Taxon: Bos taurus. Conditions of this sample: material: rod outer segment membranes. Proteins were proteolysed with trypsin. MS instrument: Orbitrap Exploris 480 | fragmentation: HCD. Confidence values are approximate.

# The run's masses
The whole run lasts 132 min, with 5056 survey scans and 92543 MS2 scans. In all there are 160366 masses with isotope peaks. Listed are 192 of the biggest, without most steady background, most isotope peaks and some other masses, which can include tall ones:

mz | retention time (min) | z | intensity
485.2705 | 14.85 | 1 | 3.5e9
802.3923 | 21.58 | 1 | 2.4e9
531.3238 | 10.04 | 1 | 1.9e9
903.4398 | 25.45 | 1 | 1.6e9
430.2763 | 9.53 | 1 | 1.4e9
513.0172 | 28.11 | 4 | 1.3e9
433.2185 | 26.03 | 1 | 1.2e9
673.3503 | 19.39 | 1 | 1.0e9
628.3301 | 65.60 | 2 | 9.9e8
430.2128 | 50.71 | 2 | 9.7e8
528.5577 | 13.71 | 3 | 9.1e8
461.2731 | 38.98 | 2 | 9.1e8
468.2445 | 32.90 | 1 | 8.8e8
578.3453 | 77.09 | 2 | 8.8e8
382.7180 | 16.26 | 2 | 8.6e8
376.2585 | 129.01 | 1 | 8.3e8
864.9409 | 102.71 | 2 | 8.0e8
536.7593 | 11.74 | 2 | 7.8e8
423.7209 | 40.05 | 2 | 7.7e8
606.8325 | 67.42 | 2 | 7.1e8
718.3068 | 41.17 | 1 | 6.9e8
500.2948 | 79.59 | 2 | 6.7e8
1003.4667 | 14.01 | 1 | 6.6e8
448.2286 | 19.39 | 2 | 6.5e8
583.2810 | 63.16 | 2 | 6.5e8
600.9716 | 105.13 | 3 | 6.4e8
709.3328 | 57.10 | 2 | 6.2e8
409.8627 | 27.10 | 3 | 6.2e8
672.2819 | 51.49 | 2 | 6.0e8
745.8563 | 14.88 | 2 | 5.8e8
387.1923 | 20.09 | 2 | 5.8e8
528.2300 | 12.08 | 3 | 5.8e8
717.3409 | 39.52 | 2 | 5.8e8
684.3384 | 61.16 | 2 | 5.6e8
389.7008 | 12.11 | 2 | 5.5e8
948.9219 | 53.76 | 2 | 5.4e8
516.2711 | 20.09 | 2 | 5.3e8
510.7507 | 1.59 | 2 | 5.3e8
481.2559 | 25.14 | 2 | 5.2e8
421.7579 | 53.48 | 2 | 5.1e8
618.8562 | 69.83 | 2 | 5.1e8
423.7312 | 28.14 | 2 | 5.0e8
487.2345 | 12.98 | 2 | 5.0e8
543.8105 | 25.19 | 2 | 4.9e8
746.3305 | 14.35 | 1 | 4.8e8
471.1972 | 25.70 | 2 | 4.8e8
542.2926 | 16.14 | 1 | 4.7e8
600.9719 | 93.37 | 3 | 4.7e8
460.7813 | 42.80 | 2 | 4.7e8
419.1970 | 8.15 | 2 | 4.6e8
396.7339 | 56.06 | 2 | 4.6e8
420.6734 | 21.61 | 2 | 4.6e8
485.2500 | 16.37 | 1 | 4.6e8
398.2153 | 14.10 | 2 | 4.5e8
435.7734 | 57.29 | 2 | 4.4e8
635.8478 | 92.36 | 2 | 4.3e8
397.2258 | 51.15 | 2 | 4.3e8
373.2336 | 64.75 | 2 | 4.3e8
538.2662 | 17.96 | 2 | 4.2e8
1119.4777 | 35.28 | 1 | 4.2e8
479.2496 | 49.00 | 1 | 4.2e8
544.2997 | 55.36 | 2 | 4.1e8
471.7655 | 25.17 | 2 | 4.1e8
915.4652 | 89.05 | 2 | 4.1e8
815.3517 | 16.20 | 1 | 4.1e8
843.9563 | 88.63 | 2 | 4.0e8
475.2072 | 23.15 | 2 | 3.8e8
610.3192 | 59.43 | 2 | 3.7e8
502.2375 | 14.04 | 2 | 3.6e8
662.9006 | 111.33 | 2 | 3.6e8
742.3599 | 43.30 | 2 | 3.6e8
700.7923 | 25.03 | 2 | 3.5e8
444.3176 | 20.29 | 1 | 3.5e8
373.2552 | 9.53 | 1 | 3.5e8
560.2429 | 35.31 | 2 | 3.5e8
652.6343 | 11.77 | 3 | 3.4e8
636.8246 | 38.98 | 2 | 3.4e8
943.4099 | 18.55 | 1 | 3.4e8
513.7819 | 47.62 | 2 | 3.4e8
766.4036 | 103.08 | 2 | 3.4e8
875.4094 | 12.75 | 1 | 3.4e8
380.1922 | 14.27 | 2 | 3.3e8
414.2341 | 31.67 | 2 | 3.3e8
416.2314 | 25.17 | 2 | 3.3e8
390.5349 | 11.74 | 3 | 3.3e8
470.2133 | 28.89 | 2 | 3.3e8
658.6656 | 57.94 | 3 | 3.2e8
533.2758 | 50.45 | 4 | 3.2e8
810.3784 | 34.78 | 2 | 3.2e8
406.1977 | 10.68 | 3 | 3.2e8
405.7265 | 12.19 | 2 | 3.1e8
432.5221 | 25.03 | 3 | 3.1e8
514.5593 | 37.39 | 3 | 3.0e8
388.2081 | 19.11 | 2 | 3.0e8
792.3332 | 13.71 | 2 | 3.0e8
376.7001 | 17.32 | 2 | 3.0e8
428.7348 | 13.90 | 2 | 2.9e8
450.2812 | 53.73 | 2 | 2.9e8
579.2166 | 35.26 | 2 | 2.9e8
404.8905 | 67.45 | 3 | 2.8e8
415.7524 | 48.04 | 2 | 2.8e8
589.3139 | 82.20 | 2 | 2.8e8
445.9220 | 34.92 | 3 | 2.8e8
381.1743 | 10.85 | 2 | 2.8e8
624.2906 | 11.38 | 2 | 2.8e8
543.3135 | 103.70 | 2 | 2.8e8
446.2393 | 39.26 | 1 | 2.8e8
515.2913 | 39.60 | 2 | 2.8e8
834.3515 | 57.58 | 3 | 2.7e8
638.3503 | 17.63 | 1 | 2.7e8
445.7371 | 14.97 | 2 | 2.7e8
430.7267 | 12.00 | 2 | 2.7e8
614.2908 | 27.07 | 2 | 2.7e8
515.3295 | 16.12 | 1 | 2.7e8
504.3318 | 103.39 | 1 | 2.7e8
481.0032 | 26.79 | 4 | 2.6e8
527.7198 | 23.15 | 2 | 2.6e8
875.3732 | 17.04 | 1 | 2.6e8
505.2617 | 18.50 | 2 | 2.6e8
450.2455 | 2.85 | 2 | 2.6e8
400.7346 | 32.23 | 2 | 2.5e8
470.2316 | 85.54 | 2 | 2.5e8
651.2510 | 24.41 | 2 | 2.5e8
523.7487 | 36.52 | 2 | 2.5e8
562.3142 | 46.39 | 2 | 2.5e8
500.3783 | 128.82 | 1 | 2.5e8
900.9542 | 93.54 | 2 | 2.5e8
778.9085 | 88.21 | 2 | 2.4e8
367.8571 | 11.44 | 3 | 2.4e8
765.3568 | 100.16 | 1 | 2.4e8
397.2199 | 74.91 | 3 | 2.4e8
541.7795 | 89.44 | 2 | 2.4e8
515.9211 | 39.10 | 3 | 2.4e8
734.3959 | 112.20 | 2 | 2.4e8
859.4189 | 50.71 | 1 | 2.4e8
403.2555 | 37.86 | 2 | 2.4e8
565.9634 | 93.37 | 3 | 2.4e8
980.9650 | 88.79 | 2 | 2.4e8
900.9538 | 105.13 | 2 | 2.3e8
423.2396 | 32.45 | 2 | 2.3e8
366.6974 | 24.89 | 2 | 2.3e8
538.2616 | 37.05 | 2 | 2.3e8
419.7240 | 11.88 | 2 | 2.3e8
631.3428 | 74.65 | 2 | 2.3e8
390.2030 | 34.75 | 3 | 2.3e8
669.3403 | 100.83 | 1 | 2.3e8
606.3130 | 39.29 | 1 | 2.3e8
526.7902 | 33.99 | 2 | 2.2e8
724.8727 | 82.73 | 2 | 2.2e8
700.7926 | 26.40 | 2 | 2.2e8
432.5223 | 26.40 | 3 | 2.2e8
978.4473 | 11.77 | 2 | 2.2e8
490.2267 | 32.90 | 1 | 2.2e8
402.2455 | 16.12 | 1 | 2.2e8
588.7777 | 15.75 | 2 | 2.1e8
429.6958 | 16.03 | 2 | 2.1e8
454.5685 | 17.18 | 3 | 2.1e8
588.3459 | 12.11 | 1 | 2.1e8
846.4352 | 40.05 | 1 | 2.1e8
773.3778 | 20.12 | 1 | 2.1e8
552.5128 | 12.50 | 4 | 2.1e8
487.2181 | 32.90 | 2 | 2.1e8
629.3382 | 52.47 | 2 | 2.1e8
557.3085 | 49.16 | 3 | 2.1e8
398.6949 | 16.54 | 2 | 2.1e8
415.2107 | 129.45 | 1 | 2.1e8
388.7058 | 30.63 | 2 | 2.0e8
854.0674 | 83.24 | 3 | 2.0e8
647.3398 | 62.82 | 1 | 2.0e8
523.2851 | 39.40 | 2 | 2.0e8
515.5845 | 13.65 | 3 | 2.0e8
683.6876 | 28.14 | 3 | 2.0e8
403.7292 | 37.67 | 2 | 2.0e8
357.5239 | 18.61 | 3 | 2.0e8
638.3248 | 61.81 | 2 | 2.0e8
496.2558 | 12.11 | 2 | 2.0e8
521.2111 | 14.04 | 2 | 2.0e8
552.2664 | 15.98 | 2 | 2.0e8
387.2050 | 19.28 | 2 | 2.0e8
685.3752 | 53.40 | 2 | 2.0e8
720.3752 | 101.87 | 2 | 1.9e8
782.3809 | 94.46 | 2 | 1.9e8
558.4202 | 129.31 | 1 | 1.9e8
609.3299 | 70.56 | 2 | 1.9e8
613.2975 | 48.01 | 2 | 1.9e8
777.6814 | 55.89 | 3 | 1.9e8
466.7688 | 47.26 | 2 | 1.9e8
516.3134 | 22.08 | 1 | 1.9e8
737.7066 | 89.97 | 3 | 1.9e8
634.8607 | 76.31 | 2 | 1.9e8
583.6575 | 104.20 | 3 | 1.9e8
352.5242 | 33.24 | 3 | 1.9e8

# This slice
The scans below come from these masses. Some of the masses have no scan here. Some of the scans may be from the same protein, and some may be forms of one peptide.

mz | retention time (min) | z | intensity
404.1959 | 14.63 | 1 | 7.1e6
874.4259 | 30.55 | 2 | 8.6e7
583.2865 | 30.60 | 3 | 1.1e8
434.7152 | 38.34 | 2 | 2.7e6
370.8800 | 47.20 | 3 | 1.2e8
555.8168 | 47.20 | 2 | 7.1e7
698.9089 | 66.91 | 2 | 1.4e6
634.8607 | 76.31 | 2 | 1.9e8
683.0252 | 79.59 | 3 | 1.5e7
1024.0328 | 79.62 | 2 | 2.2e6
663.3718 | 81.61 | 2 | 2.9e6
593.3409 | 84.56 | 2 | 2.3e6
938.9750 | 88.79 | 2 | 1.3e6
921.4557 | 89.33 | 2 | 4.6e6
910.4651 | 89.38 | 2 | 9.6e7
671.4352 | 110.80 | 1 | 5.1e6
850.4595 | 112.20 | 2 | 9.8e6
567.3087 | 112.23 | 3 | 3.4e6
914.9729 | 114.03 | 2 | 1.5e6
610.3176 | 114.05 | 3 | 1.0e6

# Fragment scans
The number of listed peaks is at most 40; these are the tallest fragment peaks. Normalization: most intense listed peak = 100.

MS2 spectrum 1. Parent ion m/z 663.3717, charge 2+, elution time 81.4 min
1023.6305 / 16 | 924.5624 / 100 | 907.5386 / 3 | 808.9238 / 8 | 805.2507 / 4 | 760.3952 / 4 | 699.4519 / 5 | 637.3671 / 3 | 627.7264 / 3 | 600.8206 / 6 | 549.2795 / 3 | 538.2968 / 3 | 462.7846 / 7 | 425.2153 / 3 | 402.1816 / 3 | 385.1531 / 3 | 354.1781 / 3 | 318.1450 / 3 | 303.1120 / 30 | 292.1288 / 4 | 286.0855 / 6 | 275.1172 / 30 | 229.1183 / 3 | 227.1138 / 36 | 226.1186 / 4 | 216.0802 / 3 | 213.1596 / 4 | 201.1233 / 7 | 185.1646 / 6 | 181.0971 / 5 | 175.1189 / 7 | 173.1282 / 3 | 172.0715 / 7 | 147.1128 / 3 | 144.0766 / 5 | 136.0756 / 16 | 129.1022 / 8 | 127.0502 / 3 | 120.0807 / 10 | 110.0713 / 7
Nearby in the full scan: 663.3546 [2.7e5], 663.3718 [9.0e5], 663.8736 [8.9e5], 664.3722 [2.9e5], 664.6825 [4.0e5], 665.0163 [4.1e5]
Possible identities:
#1 [+57.0215]-NMVPQQALVIR, probability 75%
#2 NM[+57.0215]VPQQALVIR, probability 5%
What each peak is under the best match:
144.0766: a1
172.0715: b1
175.1189: y1
185.1646: internal-LV-CO
213.1596: internal-LV
226.1186: internal-PQ
275.1172: a2
286.0855: b2-NH3
303.1120: b2
354.1781: internal-PQQ
385.1531: b3-NH3
402.1816: b3
425.2153: internal-PQQA
462.7846: y8^2
538.2968: internal-PQQAL
637.3671: internal-PQQALV
699.4519: y6
907.5386: y8-NH3
924.5624: y8
1023.6305: y9

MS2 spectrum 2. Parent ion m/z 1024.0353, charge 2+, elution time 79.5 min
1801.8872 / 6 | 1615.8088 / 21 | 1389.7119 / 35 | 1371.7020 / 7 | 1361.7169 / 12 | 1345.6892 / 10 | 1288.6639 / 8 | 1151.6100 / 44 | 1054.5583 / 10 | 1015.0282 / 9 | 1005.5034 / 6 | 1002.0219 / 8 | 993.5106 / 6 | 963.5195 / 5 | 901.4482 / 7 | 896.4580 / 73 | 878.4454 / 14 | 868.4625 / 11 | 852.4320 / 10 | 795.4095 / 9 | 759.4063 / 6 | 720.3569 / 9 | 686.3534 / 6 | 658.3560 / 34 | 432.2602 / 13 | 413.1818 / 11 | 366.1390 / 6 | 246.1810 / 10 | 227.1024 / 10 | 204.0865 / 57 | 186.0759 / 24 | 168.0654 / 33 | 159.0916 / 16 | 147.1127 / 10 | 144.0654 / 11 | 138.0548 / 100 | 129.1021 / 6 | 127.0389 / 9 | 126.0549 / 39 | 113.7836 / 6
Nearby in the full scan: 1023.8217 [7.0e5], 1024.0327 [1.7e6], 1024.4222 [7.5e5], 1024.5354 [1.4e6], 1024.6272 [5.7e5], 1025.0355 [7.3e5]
Possible identities:
#1 ARDGPNALTPPPTTPEWVK, probability 90%
What each peak is:
129.1021: y1-H2O
147.1127: y1
159.0916: immonium W
227.1024: internal-PE
246.1810: y2
413.1818: internal-PEW
432.2602: y3
658.3560: y5
686.3534: b14-H2O^2
759.4063: y6
795.4095: b8
868.4625: a9
878.4454: b9-H2O
896.4580: b9
901.4482: b17^2
993.5106: b10
1015.0282: parent-H2O^2
1054.5583: y9
1151.6100: y10
1288.6639: b13
1361.7169: a14
1371.7020: b14-H2O
1389.7119: b14
1615.8088: b16
1801.8872: b17

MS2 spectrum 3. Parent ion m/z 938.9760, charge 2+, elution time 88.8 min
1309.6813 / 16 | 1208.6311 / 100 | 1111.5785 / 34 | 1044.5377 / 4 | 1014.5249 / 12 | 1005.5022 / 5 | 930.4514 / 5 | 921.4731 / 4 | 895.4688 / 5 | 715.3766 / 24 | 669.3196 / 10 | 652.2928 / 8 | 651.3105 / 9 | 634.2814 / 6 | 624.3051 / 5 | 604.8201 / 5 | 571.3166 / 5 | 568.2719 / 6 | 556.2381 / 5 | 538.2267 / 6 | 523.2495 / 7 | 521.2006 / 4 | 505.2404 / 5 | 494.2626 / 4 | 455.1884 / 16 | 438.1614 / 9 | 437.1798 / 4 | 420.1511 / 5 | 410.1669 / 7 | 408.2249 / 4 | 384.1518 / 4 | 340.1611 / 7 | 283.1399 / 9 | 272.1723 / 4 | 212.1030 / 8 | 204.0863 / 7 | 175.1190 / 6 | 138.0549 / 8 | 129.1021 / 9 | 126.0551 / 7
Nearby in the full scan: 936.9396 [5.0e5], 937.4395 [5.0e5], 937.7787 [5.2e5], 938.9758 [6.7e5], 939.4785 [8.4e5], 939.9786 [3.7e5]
Possible identities:
#1 DGPNALTPPPTTPE[+57.0215]WVK, probability 35%
What each peak is:
129.1021: y1-H2O
212.1030: internal-PN
283.1399: internal-PNA
340.1611: internal-GPNA
384.1518: b4
437.1798: b5-H2O
438.1614: b5-NH3
455.1884: b5
494.2626: internal-PPPTT
568.2719: b6
604.8201: y10^2
651.3105: b7-H2O
652.2928: b7-NH3
669.3196: b7
715.3766: y5
1014.5249: y8
1111.5785: y9
1208.6311: y10
1309.6813: y11

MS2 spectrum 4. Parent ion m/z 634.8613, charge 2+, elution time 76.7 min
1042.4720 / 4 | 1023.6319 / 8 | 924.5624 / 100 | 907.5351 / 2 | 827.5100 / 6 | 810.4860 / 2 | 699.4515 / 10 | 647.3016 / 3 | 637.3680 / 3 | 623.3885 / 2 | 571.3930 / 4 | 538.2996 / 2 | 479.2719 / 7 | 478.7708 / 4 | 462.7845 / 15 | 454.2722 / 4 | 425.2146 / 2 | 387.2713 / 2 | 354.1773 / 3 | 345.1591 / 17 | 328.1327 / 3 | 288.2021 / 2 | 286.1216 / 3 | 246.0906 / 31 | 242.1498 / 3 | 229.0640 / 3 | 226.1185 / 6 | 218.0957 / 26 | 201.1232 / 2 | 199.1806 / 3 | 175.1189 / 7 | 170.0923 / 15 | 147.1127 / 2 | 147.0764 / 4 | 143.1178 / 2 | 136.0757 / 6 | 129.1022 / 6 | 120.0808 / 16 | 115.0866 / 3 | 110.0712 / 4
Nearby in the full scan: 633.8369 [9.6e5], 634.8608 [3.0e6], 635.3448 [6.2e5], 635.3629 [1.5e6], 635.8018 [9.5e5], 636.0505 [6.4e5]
Possible identities:
#1 NMVPQQALVIR, probability 99%
What each peak is:
175.1189: y1
218.0957: a2
226.1185: internal-PQ
229.0640: b2-NH3
246.0906: b2
288.2021: y2
328.1327: b3-NH3
345.1591: b3
354.1773: internal-PQQ
387.2713: y3
425.2146: internal-PQQA
454.2722: y8-NH3^2
462.7845: y8^2
538.2996: internal-PQQAL
571.3930: y5
637.3680: internal-PQQALV
699.4515: y6
810.4860: y7-NH3
827.5100: y7
907.5351: y8-NH3
924.5624: y8
1023.6319: y9

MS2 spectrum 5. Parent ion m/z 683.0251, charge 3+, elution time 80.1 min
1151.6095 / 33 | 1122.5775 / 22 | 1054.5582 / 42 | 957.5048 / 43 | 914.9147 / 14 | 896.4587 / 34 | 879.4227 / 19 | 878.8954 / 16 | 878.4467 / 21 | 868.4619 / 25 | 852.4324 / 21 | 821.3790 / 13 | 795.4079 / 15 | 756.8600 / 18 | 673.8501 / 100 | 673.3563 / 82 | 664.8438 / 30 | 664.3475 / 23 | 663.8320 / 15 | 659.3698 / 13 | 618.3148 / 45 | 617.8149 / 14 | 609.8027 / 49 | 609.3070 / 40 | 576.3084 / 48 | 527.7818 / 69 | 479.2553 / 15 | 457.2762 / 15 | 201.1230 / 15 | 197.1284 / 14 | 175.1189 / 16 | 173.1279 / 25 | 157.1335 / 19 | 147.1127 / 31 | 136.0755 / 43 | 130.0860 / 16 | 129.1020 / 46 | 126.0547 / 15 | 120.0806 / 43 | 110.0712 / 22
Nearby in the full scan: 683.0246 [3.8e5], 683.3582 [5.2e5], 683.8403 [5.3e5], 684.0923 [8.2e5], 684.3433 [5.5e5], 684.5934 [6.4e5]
Same neutral mass as scan 2, at another charge. The peaks in common include that scan's b8, b9, y1, y9 and y10.
Possible identities:
#1 ARDGPNALTPPPTTPEWVK, probability 90%
What each peak is:
129.1020: y1-H2O
130.0860: y1-NH3
147.1127: y1
479.2553: y8^2
527.7818: y9^2
576.3084: y10^2
618.3148: y11-NH3^2
795.4079: b8
868.4619: a9
878.4467: b9-H2O
896.4587: b9
957.5048: y8
1054.5582: y9
1151.6095: y10

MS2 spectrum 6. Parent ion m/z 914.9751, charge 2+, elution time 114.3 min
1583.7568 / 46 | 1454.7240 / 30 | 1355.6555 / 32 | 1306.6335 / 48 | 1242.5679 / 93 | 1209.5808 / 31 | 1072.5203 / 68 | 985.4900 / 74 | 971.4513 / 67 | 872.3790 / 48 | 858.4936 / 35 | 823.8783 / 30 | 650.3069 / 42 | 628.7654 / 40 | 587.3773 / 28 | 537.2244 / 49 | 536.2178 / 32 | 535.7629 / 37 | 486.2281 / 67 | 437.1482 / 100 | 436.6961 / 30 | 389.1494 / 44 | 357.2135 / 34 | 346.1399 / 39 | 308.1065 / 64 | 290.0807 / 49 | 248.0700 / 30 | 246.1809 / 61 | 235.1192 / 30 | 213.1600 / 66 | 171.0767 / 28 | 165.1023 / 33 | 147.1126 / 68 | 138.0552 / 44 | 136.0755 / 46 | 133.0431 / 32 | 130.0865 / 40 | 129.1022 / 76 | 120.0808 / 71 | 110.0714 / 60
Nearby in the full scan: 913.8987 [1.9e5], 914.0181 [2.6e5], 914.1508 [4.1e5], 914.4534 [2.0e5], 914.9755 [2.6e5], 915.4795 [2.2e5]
Possible identities:
#1 M[+15.9949]SINAE[-18.0106]EVVVGDLVEVK, probability 15%
#2 M[+15.9949]SINAEE[-18.0106]VVVGDLVEVK, probability 15%
#3 M[+15.9949]S[-18.0106]INAEEVVVGDLVEVK, probability 10%
What each peak is under the best match:
129.1022: y1-H2O
130.0865: y1-NH3
147.1126: y1
171.0767: b2-CH4SO
246.1809: y2
357.2135: y3-H2O
587.3773: y5
858.4936: y8
872.3790: b8
971.4513: b9
1242.5679: b12
1355.6555: b13
1454.7240: b14
1583.7568: b15

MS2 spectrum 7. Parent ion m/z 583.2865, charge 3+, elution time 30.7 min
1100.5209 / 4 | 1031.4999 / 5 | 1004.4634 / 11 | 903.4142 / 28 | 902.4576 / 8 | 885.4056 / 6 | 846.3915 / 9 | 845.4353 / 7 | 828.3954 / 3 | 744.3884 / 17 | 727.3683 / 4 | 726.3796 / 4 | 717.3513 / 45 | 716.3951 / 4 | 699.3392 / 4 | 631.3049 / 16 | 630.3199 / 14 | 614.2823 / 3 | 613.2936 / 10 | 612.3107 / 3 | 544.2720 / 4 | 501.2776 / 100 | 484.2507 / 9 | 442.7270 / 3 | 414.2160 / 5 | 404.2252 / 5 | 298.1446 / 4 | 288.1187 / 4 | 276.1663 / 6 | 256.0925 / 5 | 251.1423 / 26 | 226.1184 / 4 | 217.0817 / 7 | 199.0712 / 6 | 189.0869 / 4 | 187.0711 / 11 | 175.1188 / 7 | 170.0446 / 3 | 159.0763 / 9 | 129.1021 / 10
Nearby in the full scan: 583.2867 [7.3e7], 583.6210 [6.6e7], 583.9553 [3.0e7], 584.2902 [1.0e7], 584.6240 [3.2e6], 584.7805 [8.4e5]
Possible identities:
#1 KVDNSSLTGESEPQTR, probability 99%
What each peak is:
159.0763: internal-TG
175.1188: y1
187.0711: internal-GE
189.0869: internal-ES-CO
199.0712: internal-ES-H2O
217.0817: internal-ES
226.1184: internal-PQ
251.1423: y4^2
276.1663: y2
288.1187: internal-TGE
404.2252: y3
414.2160: b8-H2O^2
442.7270: b9-H2O^2
484.2507: y4-NH3
501.2776: y4
544.2720: b5
612.3107: y5-H2O
613.2936: b6-H2O
614.2823: b6-NH3
630.3199: y5
631.3049: b6
699.3392: y6-H2O
716.3951: a7
717.3513: y6
726.3796: b7-H2O
727.3683: b7-NH3
744.3884: b7
845.4353: b8
846.3915: y7
885.4056: y8-H2O
902.4576: b9
903.4142: y8
1004.4634: y9
1031.4999: b10
1100.5209: b11-H2O

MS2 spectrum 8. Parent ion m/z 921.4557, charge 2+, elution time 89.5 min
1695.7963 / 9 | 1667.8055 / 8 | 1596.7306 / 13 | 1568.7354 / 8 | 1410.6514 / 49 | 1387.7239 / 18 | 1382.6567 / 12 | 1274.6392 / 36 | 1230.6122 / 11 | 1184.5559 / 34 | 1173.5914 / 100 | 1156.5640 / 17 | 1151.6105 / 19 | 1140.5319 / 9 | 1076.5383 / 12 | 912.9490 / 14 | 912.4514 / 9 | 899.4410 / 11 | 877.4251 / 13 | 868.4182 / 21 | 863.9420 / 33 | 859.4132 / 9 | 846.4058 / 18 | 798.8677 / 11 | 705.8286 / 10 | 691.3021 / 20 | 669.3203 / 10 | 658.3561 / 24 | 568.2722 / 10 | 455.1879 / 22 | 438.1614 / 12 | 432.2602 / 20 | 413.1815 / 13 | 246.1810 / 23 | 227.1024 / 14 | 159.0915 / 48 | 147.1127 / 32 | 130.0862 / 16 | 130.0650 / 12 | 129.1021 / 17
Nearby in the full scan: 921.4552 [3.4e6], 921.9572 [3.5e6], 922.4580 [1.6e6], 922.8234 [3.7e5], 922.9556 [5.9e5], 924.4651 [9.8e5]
Possible identities: no confident match

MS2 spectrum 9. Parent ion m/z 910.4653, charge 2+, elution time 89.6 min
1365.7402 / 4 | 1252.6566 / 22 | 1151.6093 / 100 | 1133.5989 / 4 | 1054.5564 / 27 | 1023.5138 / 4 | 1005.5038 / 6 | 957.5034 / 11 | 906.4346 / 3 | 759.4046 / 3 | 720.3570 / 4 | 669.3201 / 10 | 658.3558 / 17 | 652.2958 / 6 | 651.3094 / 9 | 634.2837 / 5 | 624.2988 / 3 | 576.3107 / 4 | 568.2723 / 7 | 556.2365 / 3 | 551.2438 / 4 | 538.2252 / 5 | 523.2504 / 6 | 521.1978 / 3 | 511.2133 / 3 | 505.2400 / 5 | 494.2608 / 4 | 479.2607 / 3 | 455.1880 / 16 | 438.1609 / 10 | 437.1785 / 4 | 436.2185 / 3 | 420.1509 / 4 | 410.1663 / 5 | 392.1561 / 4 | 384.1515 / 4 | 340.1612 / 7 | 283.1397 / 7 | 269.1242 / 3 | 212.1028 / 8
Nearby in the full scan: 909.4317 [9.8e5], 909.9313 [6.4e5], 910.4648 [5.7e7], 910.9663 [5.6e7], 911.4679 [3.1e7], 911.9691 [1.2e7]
Against scan 5, this peptide measures about 227.14 Da lighter. The peaks in common include scan 5's y8, y8^2, y9, y10 and y10^2. Shifted by that mass: that scan's b8 to 568.2723 (b6 here), b9 to 669.3201 (b7 here).
Possible identities:
#1 DGPNALTPPPTTPEWVK, probability 99%
What each peak is:
212.1028: internal-PN
269.1242: internal-GPN
283.1397: internal-PNA
340.1612: internal-GPNA
384.1515: b4
437.1785: b5-H2O
438.1609: b5-NH3
455.1880: b5
479.2607: y8^2
494.2608: internal-PPPTT
551.2438: b6-NH3
568.2723: b6
576.3107: y10^2
651.3094: b7-H2O
652.2958: b7-NH3
658.3558: y5
669.3201: b7
759.4046: y6
957.5034: y8
1054.5564: y9
1133.5989: y10-H2O
1151.6093: y10
1252.6566: y11
1365.7402: y12

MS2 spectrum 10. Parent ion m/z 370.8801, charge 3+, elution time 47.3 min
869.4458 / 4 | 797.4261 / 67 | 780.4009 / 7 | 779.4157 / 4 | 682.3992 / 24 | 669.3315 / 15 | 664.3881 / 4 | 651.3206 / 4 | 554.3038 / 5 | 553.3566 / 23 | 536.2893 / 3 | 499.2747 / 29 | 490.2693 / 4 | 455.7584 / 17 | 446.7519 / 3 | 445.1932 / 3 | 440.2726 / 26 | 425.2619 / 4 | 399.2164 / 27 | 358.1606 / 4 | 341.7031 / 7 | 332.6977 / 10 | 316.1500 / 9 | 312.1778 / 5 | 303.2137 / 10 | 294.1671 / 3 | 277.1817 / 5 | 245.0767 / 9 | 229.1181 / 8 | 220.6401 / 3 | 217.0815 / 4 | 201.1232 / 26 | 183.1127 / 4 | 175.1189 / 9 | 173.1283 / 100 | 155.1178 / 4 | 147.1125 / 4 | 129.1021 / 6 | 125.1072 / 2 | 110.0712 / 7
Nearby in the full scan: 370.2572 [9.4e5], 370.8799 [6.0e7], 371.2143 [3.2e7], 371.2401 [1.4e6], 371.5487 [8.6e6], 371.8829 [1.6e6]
Possible identities:
#1 LSLDELHRK, probability 99%
What each peak is:
110.0712: immonium H
129.1021: y1-H2O
147.1125: y1
173.1283: a2
183.1127: b2-H2O
201.1232: b2
217.0815: internal-DE-CO
220.6401: y3^2
229.1181: internal-LD
245.0767: internal-DE
277.1817: y4^2
294.1671: internal-HR
303.2137: y2
316.1500: internal-SLD
332.6977: y5-H2O^2
341.7031: y5^2
358.1606: internal-LDE
399.2164: y6^2
440.2726: y3
445.1932: internal-SLDE
446.7519: y7-H2O^2
455.7584: y7^2
490.2693: y8-H2O^2
499.2747: y8^2
553.3566: y4
664.3881: y5-H2O
682.3992: y5
779.4157: y6-H2O
780.4009: y6-NH3
797.4261: y6

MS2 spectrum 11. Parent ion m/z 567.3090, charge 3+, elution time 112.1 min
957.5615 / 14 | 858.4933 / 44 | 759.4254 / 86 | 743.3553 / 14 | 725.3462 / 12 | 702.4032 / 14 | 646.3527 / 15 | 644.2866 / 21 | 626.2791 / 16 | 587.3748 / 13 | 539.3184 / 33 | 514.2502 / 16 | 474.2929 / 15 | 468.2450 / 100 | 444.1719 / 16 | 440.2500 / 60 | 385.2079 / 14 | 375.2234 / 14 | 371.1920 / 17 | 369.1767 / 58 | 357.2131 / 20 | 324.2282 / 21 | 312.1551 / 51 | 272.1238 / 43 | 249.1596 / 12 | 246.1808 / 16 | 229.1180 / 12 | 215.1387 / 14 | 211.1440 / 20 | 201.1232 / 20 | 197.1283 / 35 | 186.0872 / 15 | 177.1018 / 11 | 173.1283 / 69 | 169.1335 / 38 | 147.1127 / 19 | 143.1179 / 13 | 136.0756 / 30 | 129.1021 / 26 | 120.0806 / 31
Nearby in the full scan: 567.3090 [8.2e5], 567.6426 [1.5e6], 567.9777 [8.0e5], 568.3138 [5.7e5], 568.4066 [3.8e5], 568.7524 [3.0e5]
Possible identities:
#1 SINAEEVVVGDLVEVK, probability 99%
What each peak is:
129.1021: y1-H2O
147.1127: y1
173.1283: a2
186.0872: internal-NA
201.1232: b2
229.1180: internal-EV
246.1808: y2
272.1238: internal-VGD
357.2131: y3-H2O
369.1767: b4-NH3
371.1920: internal-VVGD
375.2234: y3
385.2079: internal-VGDL
444.1719: internal-NAEE
474.2929: y4
587.3748: y5
626.2791: b6-H2O
644.2866: b6
702.4032: y6
725.3462: b7-H2O
743.3553: b7
759.4254: y7
858.4933: y8
957.5615: y9

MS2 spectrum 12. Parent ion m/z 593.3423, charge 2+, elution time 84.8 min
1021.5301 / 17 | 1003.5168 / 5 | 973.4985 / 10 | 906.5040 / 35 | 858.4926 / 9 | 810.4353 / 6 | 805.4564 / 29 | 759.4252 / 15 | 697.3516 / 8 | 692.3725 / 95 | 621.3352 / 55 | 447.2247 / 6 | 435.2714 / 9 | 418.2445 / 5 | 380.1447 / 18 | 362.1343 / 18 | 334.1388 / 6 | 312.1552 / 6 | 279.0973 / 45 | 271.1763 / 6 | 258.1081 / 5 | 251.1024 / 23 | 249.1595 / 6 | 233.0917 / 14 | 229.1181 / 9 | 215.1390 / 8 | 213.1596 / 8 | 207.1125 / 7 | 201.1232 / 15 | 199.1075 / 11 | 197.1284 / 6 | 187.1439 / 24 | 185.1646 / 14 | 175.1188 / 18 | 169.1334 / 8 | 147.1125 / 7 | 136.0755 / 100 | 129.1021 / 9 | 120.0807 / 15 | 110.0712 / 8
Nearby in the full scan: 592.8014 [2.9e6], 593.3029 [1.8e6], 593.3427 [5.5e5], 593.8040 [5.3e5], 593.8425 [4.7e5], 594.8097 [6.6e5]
Compared with scan 11, the neutral mass is about 514.24 Da lighter. The peaks in common include scan 11's y1, y7 and y8. Shifted by that mass: that scan's b7 to 229.1181 (b2 here).
Possible identities:
#1 EVVVGDLVEVK, probability 65%
What each peak is:
129.1021: y1-H2O
147.1125: y1
201.1232: a2
229.1181: b2
759.4252: y7
858.4926: y8

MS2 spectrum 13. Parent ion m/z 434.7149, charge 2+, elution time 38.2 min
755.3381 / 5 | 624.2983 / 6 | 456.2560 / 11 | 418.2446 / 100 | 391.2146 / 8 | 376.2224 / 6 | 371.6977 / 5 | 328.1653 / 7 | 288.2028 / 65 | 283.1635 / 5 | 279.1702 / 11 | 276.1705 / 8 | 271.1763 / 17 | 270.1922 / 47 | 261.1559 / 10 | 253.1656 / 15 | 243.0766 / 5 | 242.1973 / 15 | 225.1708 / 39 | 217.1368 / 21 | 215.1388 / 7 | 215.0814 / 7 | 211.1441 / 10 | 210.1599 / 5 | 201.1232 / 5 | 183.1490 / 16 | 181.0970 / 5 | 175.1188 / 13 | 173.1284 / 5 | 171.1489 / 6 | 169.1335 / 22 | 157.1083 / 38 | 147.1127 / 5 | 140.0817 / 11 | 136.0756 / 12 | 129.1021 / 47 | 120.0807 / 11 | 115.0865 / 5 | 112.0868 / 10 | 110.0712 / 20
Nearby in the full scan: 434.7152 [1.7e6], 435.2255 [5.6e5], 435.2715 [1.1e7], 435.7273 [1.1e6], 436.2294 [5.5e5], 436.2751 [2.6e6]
Possible identities:
#1 IMESFKN, probability 55%
What each peak is:
120.0807: immonium F
217.1368: a2
261.1559: y2
624.2983: y5
755.3381: y6

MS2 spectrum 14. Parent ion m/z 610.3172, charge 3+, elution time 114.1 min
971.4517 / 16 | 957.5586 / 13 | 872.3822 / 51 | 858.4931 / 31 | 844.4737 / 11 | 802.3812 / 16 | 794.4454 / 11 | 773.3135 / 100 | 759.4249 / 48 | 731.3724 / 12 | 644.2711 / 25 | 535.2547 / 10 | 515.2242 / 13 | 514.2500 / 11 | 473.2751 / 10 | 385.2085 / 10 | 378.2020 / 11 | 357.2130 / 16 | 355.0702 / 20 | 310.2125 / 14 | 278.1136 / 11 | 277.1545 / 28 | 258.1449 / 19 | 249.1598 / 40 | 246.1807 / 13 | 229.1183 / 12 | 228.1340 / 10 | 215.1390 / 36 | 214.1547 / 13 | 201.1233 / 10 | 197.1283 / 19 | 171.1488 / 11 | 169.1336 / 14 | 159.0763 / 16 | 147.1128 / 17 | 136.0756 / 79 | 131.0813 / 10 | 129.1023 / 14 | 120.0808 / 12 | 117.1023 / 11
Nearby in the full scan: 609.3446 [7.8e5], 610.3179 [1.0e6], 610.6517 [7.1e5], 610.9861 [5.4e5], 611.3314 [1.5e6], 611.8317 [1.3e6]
Relative to scan 11, the neutral mass is about 129.02 Da heavier. Shared peaks include that scan's y1, y2, y7, y8 and y9. Shifted by that mass: scan 11's b6 to 773.3135 (b7 here), b7 to 872.3822 (b8 here).
Possible identities:
#1 M[+15.9949]S[-18.0106]INAEEVVVGDLVEVK, probability 65%
#2 M[+15.9949]SINAE[-18.0106]EVVVGDLVEVK, probability 15%
#3 M[+15.9949]SINAEE[-18.0106]VVVGDLVEVK, probability 5%
What each peak is under the best match:
129.1023: y1-H2O
147.1128: y1
201.1233: internal-EV-CO
228.1340: internal-IN
229.1183: internal-EV
246.1807: y2
357.2130: y3-H2O
385.2085: internal-VGDL
515.2242: b5
644.2711: b6
759.4249: y7
773.3135: b7
858.4931: y8
872.3822: b8
957.5586: y9
971.4517: b9

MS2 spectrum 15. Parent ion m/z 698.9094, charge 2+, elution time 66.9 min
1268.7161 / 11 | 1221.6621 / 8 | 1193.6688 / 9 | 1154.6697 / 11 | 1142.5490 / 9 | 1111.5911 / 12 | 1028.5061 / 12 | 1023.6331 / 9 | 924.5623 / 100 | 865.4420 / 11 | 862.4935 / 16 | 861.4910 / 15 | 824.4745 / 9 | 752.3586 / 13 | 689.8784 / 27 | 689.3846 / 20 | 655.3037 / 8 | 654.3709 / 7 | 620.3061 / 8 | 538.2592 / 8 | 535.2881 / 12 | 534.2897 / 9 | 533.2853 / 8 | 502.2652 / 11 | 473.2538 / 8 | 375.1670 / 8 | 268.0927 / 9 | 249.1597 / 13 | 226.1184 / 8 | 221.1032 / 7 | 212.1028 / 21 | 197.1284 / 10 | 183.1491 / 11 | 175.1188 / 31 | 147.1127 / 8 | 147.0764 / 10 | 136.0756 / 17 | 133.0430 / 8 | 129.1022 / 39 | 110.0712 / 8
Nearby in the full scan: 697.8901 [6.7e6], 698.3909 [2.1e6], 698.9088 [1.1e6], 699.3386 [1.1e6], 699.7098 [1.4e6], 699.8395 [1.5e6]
Compared with scan 4, this peptide measures about 128.10 Da heavier. The peaks in common include scan 4's y1, y8 and y9. Shifted by that mass: scan 4's b3 to 473.2538 (b4 here).
Possible identities:
#1 KNMVPQQALVIR, probability 90%
What each peak is:
175.1188: y1
226.1184: b2-NH3
473.2538: b4
924.5623: y8
1023.6331: y9
1154.6697: y10
1268.7161: y11

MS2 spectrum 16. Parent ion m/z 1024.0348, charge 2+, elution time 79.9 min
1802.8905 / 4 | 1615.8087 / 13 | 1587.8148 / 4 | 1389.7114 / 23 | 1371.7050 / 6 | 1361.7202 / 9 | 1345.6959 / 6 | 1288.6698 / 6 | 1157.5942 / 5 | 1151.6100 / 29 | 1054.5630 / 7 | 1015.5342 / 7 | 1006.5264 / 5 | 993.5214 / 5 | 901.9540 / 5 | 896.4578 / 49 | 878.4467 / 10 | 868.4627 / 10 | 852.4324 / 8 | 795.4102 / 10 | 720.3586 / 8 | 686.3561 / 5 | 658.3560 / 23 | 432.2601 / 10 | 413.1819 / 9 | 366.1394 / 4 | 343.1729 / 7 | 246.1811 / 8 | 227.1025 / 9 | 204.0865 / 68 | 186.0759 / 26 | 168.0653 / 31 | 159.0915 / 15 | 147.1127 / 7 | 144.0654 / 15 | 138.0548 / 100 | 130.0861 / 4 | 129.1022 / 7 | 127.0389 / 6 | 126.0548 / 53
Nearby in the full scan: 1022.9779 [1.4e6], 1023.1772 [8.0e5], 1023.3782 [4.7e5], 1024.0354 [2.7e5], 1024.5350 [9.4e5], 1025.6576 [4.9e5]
The same precursor as scan 2 and at about the same time. Recurring here: scan 2's b14, b16, y1, y2, y3, y5, y9 and y10.
Possible identities:
#1 ARDGPNALTPPPTTPEWVK, probability 99%
What each peak is:
129.1022: y1-H2O
130.0861: y1-NH3
147.1127: y1
159.0915: immonium W
246.1811: y2
343.1729: b3
413.1819: internal-PEW
432.2601: y3
658.3560: y5
686.3561: b14-H2O^2
795.4102: b8
868.4627: a9
878.4467: b9-H2O
896.4578: b9
901.9540: y17-NH3^2
1054.5630: y9
1151.6100: y10
1288.6698: b13
1361.7202: a14
1371.7050: b14-H2O
1389.7114: b14
1587.8148: a16
1615.8087: b16
1802.8905: y17-NH3

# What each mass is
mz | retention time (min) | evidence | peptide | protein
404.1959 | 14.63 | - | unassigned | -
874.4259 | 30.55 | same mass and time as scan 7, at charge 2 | KVDNSSLTGESEPQTR | ATP1A1 (or a close relative)
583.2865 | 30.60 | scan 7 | KVDNSSLTGESEPQTR | ATP1A1 (or a close relative)
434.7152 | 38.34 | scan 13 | IMESFKN (uncertain) | ATP1A1, if the peptide is right
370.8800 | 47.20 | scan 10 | LSLDELHRK | ATP1A1
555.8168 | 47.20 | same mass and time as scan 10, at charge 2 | LSLDELHRK | ATP1A1
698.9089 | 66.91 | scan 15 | KNMVPQQALVIR | ATP1A1
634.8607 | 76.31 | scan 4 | NMVPQQALVIR | ATP1A1
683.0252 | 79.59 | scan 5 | ARDGPNALTPPPTTPEWVK | ATP1A1 (or a close relative)
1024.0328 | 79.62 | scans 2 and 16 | ARDGPNALTPPPTTPEWVK | ATP1A1 (or a close relative)
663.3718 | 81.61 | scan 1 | [+57.0215]-NMVPQQALVIR (site uncertain) | ATP1A1
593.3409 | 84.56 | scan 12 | EVVVGDLVEVK (uncertain) | ATP1A1 (or a close relative), if the peptide is right
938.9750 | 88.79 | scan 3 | DGPNALTPPPTTPE[+57.0215]WVK (only a guess) | ATP1A1 (or a close relative), if the peptide is right
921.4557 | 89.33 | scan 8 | unassigned | -
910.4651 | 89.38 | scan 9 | DGPNALTPPPTTPEWVK | ATP1A1 (or a close relative)
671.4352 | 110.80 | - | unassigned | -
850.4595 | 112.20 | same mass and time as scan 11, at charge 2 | SINAEEVVVGDLVEVK | ATP1A1
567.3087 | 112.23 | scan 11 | SINAEEVVVGDLVEVK | ATP1A1
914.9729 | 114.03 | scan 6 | M[+15.9949]SINAE[-18.0106]EVVVGDLVEVK (only a guess) | ATP1A1, if the peptide is right
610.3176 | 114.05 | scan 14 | M[+15.9949]S[-18.0106]INAEEVVVGDLVEVK (site uncertain) | ATP1A1

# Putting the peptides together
- Scans 1, 2, 4, 5, 7, 9, 10, 11, 14, 15 and 16: 8 peptides of Sodium/potassium-transporting ATPase subunit alpha-1 (ATP1A1, Q08DA1). These scans cover residues 44-52, 71-89, 160-171, 176-192 and 210-225 of its 1021 residues. 3 of the peptides could also come from a close relative. Scans 3, 6, 12 and 13 may belong here too.